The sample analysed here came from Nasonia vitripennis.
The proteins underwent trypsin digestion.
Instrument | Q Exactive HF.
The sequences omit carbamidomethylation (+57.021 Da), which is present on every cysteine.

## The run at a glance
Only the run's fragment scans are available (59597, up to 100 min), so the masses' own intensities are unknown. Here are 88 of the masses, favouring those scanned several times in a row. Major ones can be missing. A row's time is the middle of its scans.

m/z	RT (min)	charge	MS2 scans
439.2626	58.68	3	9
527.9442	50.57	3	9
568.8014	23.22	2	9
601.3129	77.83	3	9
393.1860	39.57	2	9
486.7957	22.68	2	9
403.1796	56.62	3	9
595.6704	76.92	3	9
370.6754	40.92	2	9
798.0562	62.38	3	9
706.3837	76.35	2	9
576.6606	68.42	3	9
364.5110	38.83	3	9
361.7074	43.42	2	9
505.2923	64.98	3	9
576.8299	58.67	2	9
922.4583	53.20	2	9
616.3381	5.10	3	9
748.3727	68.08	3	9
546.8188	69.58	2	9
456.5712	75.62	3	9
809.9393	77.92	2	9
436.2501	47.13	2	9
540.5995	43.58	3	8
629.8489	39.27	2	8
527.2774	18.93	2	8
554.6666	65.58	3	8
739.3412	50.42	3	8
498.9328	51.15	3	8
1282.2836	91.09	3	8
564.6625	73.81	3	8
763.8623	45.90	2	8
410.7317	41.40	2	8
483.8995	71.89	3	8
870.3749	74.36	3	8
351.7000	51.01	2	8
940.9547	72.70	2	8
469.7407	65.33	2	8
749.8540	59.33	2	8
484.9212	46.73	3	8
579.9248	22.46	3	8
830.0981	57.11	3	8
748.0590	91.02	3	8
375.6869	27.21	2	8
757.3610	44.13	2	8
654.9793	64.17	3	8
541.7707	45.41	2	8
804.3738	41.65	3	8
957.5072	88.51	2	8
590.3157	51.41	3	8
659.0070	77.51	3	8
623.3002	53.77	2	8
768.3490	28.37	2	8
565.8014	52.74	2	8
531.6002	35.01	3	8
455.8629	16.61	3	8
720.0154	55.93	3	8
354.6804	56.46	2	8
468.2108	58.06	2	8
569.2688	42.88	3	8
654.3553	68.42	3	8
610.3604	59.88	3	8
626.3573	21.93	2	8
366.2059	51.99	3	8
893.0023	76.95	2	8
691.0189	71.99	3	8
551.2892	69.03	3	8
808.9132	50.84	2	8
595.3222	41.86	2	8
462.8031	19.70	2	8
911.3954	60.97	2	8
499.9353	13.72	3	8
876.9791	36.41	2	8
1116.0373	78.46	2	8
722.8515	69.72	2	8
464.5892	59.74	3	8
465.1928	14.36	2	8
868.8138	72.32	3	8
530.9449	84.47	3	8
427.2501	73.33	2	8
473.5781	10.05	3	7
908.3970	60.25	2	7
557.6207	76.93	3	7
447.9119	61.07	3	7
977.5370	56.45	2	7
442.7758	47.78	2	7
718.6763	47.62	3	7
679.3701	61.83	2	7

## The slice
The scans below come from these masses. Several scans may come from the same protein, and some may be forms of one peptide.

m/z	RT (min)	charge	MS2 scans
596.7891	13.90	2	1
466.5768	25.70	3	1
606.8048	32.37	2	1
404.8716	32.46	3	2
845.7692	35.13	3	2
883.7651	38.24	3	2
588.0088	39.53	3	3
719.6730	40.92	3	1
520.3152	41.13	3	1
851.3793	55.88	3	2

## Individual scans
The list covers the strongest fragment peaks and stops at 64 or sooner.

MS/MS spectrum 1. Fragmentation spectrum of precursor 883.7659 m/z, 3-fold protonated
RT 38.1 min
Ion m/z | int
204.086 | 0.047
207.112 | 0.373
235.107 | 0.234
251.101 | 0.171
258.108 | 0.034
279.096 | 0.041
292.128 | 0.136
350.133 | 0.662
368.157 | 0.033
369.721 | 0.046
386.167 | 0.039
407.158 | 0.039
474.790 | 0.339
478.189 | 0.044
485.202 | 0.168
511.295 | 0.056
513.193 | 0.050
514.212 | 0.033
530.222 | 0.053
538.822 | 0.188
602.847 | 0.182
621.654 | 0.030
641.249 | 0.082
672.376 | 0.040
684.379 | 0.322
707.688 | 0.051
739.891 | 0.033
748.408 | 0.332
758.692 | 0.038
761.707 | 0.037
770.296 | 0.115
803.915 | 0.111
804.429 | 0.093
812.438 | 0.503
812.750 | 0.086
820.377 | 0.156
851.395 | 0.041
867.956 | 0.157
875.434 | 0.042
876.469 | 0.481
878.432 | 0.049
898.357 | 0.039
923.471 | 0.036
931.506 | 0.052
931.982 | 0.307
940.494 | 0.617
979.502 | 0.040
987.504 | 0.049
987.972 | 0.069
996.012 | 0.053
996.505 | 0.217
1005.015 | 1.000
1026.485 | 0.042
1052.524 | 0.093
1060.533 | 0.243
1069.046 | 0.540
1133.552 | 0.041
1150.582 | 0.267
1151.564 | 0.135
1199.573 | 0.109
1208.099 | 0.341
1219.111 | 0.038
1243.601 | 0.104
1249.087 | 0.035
Peak annotations:
y5 511.295
y7^2 369.721
y9^2 474.790
y10^2 538.822
y11^2 602.847
y12^2 684.379
y13^2 748.408
y14^2 812.438
y15^2 876.469
y16^2 940.494
y17^2 1005.015
y18^2 1069.046
y19^2 1150.582
y20^2 1208.099
y21^2 1243.601
b2 235.107
b3 350.133
b4 513.193
b5 641.249
b6 770.296
b7 898.357
y13-17^2 739.891
y15-17^2 867.956
y16-17^2 931.982
y17-18^2 996.012
y17-17^2 996.505
y18-17^2 1060.533
y20-17^2 1199.573
a2 207.112
a4 485.202
internal DY-28 251.101
internal QE 258.108
internal DY 279.096
internal YQ 292.128
internal QEQ-18 368.157
internal QEQ 386.167
internal DYQ 407.158
internal ADYQ 478.189
Leading candidate: YADYQEQQQQYQQPIARPAPAR (99%)
Protein: Uncharacterized protein (A0A7M7HIP3)

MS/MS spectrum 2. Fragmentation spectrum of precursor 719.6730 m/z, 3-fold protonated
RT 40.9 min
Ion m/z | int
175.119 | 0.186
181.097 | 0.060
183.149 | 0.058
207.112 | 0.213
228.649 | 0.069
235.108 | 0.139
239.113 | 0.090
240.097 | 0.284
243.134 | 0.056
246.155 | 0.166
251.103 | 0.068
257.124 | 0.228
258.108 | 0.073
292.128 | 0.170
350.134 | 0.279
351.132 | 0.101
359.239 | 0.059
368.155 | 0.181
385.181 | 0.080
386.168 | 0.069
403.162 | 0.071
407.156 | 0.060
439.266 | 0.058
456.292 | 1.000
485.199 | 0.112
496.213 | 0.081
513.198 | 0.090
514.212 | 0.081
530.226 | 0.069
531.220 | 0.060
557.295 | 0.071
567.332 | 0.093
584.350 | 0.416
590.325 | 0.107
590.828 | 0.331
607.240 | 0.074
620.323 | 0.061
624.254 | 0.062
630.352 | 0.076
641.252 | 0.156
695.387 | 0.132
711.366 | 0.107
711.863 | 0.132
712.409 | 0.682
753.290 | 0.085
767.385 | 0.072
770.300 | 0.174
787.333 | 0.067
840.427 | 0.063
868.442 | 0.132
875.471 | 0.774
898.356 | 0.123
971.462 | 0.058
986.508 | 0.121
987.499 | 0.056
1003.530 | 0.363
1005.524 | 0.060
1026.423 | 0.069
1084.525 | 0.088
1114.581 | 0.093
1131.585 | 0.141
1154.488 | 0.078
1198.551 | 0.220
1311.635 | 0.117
Against scan 1, this peptide measures about 492.28 Da lighter. Recurring here: scan 1's b2, b3, b4, b5, b6 and b7. Shifted by that mass, divided by the ion's charge: that scan's y9^2 to 228.649 (y4^2 here).
Peak annotations:
y1 175.119
y2 246.155
y3 359.239
y4 456.292
y4^2 228.649
y5 584.350
y6 712.409
y7 875.471
y8 1003.530
y9 1131.585
b2 235.108
b3 350.134
b4 513.198
b5 641.252
b6 770.300
b7 898.356
b8 1026.423
y4-17 439.266
y6-17 695.387
y8-17 986.508
a2 207.112
a4 485.199
internal QE-18 240.097
internal QQ 257.124
internal QE 258.108
internal YQ 292.128
internal QEQ-18 368.155
internal QQQ 385.181
internal QEQ 386.168
internal DYQ 407.156
Leading candidate: YADYQEQQQQYQQPIAR (99%)
Protein: Uncharacterized protein (A0A7M7HIP3)

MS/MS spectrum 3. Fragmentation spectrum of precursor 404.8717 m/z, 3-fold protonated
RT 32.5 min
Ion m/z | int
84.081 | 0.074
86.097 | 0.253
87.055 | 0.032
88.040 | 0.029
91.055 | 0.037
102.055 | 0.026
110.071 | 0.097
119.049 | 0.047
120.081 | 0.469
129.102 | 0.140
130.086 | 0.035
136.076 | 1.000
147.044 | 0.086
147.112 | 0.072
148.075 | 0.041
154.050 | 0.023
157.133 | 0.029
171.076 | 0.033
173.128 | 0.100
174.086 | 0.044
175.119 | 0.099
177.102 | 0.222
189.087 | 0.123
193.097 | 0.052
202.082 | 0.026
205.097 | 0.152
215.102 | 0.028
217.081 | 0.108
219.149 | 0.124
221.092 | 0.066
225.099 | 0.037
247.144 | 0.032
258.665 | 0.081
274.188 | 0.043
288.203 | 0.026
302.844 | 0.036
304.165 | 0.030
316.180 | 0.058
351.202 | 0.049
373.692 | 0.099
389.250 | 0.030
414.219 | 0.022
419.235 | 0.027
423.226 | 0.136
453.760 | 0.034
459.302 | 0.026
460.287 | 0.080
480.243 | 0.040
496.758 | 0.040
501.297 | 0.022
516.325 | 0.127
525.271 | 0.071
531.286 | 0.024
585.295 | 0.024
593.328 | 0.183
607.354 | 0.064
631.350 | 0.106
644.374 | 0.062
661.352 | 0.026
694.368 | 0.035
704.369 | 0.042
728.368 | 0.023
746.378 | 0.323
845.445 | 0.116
Peak annotations:
y1 175.119
y2 274.188
y4 459.302
y5 516.325
y5^2 258.665
y6 631.350
y6^2 316.180
y7 746.378
y7^2 373.692
y8 845.445
y8^2 423.226
y9^2 496.758
y10^2 525.271
b2 221.092
y7-18 728.368
y8-18^2 414.219
a2 193.097
internal GF-28 177.102
internal GF 205.097
internal VD 215.102
internal FV-28 219.149
internal FV 247.144
internal GFV 304.165
immonium K-17 84.081
immonium D 88.040
immonium F 120.081
immonium Y 136.076
Leading candidate: YGFVDDGGKVR (99%)
Protein: Uncharacterized protein (A0A7M7HIP3)

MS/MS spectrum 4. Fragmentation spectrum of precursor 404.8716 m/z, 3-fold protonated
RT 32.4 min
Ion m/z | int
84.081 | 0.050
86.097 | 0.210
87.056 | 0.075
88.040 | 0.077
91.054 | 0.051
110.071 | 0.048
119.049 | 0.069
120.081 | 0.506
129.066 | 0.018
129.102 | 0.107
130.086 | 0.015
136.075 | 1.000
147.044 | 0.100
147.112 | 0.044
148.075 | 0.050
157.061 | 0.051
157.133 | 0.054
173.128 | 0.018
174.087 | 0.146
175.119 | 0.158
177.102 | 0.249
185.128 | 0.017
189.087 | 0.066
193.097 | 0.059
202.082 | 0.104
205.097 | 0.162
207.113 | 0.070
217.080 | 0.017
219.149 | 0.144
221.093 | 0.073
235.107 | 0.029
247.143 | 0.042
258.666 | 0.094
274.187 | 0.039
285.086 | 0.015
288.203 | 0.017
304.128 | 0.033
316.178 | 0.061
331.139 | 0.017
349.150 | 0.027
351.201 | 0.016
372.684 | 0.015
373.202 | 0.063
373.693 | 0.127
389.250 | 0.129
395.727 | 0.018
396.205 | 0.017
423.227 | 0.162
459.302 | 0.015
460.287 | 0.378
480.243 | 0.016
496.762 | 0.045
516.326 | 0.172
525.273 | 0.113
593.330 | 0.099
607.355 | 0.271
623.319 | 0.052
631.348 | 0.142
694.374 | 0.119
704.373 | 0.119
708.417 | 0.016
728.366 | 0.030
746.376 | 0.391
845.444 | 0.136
Same precursor as scan 3 and at about the same time. Shared peaks include that scan's y6, y6^2, y7, y7^2, y8, y8^2, y9^2 and y10^2.
Peak annotations:
y1 175.119
y2 274.187
y4 459.302
y5 516.326
y5^2 258.666
y6 631.348
y6^2 316.178
y7 746.376
y7^2 373.693
y8 845.444
y8^2 423.227
y9^2 496.762
y10^2 525.273
b2 221.093
y7-18 728.366
a2 193.097
internal GF-28 177.102
internal GF 205.097
internal FV-28 219.149
internal FV 247.143
immonium K-17 84.081
immonium D 88.040
immonium F 120.081
immonium Y 136.075
Leading candidate: YGFVDDGGKVR (99%)
Protein: Uncharacterized protein (A0A7M7HIP3)
Likely also present: NSFATLR, 2+, precursor 404.72. Ions: b2 202.082, y2 288.203, b3 349.150, y3 389.250, y4 460.287, y5 607.355

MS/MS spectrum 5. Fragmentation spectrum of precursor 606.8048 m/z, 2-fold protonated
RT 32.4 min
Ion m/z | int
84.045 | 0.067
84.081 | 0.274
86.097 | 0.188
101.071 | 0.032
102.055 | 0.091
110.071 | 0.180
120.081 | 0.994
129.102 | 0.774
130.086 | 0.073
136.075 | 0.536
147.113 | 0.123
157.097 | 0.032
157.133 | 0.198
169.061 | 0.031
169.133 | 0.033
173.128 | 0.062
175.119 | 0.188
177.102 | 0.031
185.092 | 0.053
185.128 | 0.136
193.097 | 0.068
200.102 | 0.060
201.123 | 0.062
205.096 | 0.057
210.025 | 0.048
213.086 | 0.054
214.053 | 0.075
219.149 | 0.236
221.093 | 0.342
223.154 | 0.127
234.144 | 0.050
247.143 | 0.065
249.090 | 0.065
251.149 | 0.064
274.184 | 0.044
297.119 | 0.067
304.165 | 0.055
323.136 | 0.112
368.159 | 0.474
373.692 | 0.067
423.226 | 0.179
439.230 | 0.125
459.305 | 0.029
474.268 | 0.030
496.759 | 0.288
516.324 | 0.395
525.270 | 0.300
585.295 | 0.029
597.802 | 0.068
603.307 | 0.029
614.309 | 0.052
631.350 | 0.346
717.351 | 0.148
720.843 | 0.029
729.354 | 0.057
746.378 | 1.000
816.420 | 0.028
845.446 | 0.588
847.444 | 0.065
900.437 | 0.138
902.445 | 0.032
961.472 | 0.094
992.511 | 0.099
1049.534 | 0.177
The same neutral mass as scan 3, at another charge and at about the same time. Recurring here: scan 3's y5, y6, y7, y7^2, y8, y8^2, y9^2 and y10^2.
Peak annotations:
y1 175.119
y2 274.184
y4 459.305
y5 516.324
y6 631.350
y7 746.378
y7^2 373.692
y8 845.446
y8^2 423.226
y9 992.511
y9^2 496.759
y10 1049.534
y10^2 525.270
b2 221.093
b3 368.159
y7-17 729.354
a2 193.097
p-18^2 597.802
internal GF-28 177.102
internal GF 205.096
internal FV-28 219.149
internal FV 247.143
internal GFV 304.165
immonium K-17 84.081
immonium F 120.081
immonium Y 136.075
Leading candidate: YGFVDDGGKVR (99%)
Protein: Uncharacterized protein (A0A7M7HIP3)
Likely also present: KVGIM[+15.9949]NADGTVNEEVAR, 3+, precursor 606.97. Ions: y4 474.268, y5 603.307, y6 717.351, y7 816.420

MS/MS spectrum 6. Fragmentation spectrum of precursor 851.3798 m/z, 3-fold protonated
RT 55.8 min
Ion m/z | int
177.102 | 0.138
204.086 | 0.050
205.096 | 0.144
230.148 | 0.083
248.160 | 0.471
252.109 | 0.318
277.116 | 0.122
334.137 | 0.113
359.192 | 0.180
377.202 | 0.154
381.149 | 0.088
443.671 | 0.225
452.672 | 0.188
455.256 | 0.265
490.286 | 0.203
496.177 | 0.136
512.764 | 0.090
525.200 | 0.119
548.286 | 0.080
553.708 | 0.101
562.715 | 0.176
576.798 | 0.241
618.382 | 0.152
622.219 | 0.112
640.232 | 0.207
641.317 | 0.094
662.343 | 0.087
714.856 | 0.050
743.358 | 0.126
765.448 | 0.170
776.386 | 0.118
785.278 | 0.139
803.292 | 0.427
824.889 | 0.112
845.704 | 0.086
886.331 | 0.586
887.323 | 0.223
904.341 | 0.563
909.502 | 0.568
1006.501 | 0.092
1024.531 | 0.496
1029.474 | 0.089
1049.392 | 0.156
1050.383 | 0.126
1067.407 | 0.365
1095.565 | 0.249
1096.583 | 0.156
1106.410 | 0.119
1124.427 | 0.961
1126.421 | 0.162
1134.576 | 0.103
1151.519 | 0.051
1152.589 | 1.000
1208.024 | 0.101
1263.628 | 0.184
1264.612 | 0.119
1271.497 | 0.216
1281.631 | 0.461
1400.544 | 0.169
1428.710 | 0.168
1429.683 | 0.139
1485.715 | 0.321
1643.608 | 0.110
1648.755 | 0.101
Peak annotations:
y2 248.160
y3 377.202
y4 490.286
y5 618.382
y6 765.448
y8 909.502
y8^2 455.256
y9 1024.531
y9^2 512.764
y10 1095.565
y10^2 548.286
y11 1152.589
y11^2 576.798
y12 1281.631
y12^2 641.317
y13 1428.710
y13^2 714.856
y14 1485.715
y14^2 743.358
y15^2 824.889
y22^2 1208.024
b2 252.109
b3 381.149
b4 496.177
b6 640.232
b7 803.292
b8 904.341
b8^2 452.672
b9 1067.407
b10 1124.427
b10^2 562.715
b11 1271.497
b12 1400.544
b15 1643.608
y2-18 230.148
y3-18 359.192
y11-18 1134.576
y12-18 1263.628
y12-17 1264.612
b6-18 622.219
b7-18 785.278
b8-18 886.331
b8-17 887.323
b8-18^2 443.671
b9-18 1049.392
b9-17 1050.383
b9-18^2 525.200
b10-18 1106.410
b10-18^2 553.708
p-17^3 845.704
internal GF-28 177.102
internal GF 205.096
internal FE 277.116
internal GFE 334.137
Leading candidate: HNEDGSYTYGFEGADGSFKIETK (99%)
Protein: Uncharacterized protein (A0A7M7HIP3)

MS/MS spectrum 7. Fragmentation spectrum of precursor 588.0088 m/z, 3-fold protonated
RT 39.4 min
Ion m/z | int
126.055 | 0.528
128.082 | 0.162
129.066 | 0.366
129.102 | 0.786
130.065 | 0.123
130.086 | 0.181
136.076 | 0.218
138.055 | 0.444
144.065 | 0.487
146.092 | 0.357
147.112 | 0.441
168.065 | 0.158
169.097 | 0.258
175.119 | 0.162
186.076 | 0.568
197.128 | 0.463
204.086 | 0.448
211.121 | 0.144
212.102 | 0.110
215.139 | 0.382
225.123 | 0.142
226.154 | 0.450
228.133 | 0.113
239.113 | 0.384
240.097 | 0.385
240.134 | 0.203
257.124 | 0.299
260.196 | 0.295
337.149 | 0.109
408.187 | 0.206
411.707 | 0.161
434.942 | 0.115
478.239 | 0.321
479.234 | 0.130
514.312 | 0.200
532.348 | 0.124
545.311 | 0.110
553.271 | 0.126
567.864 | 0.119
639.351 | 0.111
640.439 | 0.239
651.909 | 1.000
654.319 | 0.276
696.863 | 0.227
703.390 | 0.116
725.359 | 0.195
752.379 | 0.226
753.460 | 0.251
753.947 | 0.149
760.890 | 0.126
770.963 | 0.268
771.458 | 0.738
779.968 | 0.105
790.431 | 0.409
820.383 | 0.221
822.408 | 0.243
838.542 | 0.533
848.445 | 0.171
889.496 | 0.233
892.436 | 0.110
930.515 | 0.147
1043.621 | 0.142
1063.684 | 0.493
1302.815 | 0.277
Peak annotations:
y1 147.112
y2 260.196
y6 640.439
y8 838.542
y10 1063.684
y10^2 532.348
y11^2 567.864
y13 1302.815
y13^2 651.909
y13^3 434.942
b2 257.124
y1-18 129.102
y1-17 130.086
b2-18 239.113
b2-17 240.097
b3-17 337.149
b4-17 408.187
b5-18 478.239
b7-18 703.390
oxonium HexNAc fragment 138.055
oxonium HexNAc fragment 144.065
oxonium HexNAc-2H2O 168.065
oxonium HexNAc-H2O 186.076
oxonium HexNAc 204.086
Y0^2 779.968
internal PA 169.097
internal PV 197.128
internal PK 226.154
internal PAA 240.134
Leading candidate: QQPAAPKPT[+203.0794]PVAILK (90%)
Protein: Uncharacterized protein (A0A7M7HIP3)

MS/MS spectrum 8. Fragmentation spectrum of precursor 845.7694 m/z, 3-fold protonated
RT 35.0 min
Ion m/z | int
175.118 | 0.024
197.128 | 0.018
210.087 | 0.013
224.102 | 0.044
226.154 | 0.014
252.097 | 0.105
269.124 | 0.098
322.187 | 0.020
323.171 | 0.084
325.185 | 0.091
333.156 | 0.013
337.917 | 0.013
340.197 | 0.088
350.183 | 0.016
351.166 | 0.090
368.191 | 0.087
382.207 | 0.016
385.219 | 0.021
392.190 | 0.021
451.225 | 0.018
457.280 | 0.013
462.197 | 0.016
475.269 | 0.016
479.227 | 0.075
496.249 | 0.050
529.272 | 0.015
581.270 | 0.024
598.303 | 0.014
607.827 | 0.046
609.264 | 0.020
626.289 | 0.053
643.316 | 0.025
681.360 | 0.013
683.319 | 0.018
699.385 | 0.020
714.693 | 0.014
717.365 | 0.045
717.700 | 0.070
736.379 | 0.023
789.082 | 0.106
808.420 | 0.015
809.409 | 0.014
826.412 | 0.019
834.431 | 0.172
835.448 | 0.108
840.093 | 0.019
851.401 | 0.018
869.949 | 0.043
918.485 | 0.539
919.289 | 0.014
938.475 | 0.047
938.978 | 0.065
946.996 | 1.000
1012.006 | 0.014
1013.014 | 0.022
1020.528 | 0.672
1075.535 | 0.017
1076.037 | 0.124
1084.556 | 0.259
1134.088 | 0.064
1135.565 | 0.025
Peak annotations:
y1 175.118
y8^2 475.269
y10^2 607.827
y12^2 736.379
y14^2 834.431
y15^2 869.949
y16^2 918.485
y17^2 946.996
y18^2 1020.528
y19^2 1084.556
y20^2 1134.088
b3 269.124
b4 368.191
b5 496.249
b6 643.316
y7-17 835.448
y17-17^2 938.475
y18-17^2 1012.006
y19-17^2 1076.037
b3-17 252.097
b4-18 350.183
b4-17 351.166
b5-17 479.227
b6-17 626.289
b7-17 683.319
b9-17 851.401
a4 340.197
p-17^3 840.093
internal PV 197.128
internal PQP 323.171
internal PVQ 325.185
internal QFG 333.156
internal GPVQ 382.207
internal PQPQ 451.225
internal PVQFG 529.272
y17-17^2 M+1 938.978
Leading candidate: NGPVQFGPAPVQEHQPRPQPQAR (99%)
Protein: Uncharacterized protein (A0A7M7HIP3)

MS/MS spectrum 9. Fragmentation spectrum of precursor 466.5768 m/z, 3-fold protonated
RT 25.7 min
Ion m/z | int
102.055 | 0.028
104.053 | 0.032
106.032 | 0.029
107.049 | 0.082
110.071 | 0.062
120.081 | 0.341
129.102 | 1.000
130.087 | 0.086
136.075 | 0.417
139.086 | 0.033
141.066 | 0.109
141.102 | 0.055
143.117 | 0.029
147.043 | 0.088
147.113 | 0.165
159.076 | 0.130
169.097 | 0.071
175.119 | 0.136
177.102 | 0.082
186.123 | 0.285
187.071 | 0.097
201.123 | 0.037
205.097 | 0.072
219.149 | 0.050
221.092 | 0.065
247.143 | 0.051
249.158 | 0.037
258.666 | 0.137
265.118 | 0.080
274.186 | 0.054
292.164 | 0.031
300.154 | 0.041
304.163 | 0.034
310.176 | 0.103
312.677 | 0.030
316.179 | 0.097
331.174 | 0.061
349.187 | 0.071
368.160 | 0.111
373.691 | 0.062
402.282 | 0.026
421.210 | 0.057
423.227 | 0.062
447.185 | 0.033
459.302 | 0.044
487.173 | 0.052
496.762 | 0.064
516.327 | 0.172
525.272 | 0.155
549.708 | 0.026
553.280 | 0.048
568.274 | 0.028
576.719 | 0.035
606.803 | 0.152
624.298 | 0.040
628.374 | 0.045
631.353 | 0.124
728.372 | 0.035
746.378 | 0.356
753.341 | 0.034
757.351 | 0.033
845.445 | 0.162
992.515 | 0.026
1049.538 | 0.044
Against scan 5, the neutral mass is about 185.11 Da heavier. Shared peaks include that scan's y7, y7^2, y8, y8^2, y9, y9^2, y10 and y10^2. Moved by the same mass: scan 5's b3 to 553.280 (b5 here).
Peak annotations:
y1 175.119
y2 274.186
y3 402.282
y4 459.302
y5 516.327
y5^2 258.666
y6 631.353
y6^2 316.179
y7 746.378
y7^2 373.691
y8 845.445
y8^2 423.227
y9 992.515
y9^2 496.762
y10 1049.538
y10^2 525.272
y11^2 606.803
b2 186.123
b3 349.187
b5 553.280
y7-18 728.372
b2-17 169.097
b3-18 331.174
internal GF-28 177.102
internal GF 205.097
internal FV-28 219.149
internal YG 221.092
internal FV 247.143
internal KY 292.164
internal GFV 304.163
internal YGF 368.160
immonium F 120.081
immonium Y 136.075
Leading candidate: GKYGFVDDGGKVR (99%)
Protein: Uncharacterized protein (A0A7M7HIP3)

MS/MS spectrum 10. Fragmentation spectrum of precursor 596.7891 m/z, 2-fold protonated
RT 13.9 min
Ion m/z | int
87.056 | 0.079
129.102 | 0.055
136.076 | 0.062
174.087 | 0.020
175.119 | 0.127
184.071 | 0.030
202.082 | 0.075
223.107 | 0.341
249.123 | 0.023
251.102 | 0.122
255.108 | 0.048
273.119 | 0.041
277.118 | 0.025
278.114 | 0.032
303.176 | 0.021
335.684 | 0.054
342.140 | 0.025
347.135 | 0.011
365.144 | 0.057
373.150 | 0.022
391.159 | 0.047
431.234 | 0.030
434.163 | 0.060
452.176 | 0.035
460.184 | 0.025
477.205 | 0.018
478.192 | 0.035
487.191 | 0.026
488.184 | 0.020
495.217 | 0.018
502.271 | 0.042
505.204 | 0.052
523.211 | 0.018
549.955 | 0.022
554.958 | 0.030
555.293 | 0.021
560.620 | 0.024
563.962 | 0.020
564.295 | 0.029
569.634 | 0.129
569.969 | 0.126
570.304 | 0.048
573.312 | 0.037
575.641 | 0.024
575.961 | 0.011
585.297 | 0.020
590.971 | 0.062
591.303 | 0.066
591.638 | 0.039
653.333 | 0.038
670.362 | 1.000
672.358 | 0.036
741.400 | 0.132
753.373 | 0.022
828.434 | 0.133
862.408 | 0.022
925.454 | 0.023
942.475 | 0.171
Peak annotations:
y1 175.119
y2 303.176
y3 431.234
y4 502.271
y5 573.312
y6 670.362
y6^2 335.684
y7 741.400
y8 828.434
y9 942.475
b2 251.102
b3 365.144
b4 452.176
b5 523.211
y6-17 653.333
y9-17 925.454
b3-18 347.135
b4-18 434.163
b5-18 505.204
a2 223.107
a5 495.217
internal NS-28 174.087
internal NS-18 184.071
internal NS 202.082
internal NSA-18 255.108
internal NSA 273.119
internal YN 278.114
immonium N 87.056
immonium Y 136.076
Leading candidate: SYNSAPAAQQR (99%)
Protein: Uncharacterized protein (A0A7M7HIP3)

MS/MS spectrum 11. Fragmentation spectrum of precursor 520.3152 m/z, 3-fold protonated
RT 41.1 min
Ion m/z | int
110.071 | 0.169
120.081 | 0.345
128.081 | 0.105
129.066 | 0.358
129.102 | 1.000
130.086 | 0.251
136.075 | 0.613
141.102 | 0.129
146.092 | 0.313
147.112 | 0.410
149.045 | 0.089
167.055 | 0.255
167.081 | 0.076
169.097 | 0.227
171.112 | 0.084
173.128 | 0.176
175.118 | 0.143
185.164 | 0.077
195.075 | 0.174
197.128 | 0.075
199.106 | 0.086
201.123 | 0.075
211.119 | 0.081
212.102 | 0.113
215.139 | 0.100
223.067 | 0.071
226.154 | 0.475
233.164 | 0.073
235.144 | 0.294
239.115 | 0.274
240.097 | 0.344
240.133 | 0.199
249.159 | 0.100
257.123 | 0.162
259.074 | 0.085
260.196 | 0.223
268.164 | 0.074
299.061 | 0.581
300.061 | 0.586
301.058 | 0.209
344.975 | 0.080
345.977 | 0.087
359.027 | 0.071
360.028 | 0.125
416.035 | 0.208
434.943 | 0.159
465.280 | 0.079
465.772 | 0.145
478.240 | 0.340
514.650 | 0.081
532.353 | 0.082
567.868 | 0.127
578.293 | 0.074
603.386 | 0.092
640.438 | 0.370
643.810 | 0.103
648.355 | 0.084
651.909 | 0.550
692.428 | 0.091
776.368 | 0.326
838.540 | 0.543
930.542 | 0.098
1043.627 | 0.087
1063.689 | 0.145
Peak annotations:
y1 147.112
y2 260.196
y6 640.438
y8 838.540
y10 1063.689
y10^2 532.353
y11^2 567.868
y12^2 603.386
y13^2 651.909
y13^3 434.943
b2 257.123
y1-18 129.102
y1-17 130.086
b2-18 239.115
b2-17 240.097
b5-18 478.240
internal PAA 240.133
internal PVA 268.164
internal PAAPK 465.280
Leading candidate: QQPAAPKPTPVAILK (99%)
Protein: Uncharacterized protein (A0A7M7HIP3)

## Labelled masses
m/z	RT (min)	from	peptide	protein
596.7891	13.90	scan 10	SYNSAPAAQQR	Uncharacterized protein (A0A7M7HIP3)
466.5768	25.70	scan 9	GKYGFVDDGGKVR	Uncharacterized protein (A0A7M7HIP3)
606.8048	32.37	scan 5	YGFVDDGGKVR	Uncharacterized protein (A0A7M7HIP3)
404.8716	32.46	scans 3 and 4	YGFVDDGGKVR	Uncharacterized protein (A0A7M7HIP3)
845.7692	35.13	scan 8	NGPVQFGPAPVQEHQPRPQPQAR	Uncharacterized protein (A0A7M7HIP3)
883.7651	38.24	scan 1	YADYQEQQQQYQQPIARPAPAR	Uncharacterized protein (A0A7M7HIP3)
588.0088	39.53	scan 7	QQPAAPKPT[+203.0794]PVAILK	Uncharacterized protein (A0A7M7HIP3)
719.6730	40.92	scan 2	YADYQEQQQQYQQPIAR	Uncharacterized protein (A0A7M7HIP3)
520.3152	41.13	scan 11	QQPAAPKPTPVAILK	Uncharacterized protein (A0A7M7HIP3)
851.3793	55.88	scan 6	HNEDGSYTYGFEGADGSFKIETK	Uncharacterized protein (A0A7M7HIP3)

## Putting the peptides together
- Scans 1, 2, 3, 4, 5, 6, 7, 8, 9, 10 and 11: 8 peptides of Uncharacterized protein (A0A7M7HIP3). These scans cover residues 54-79, 84-106, 114-126, 166-187 and 281-303 of its 335 residues.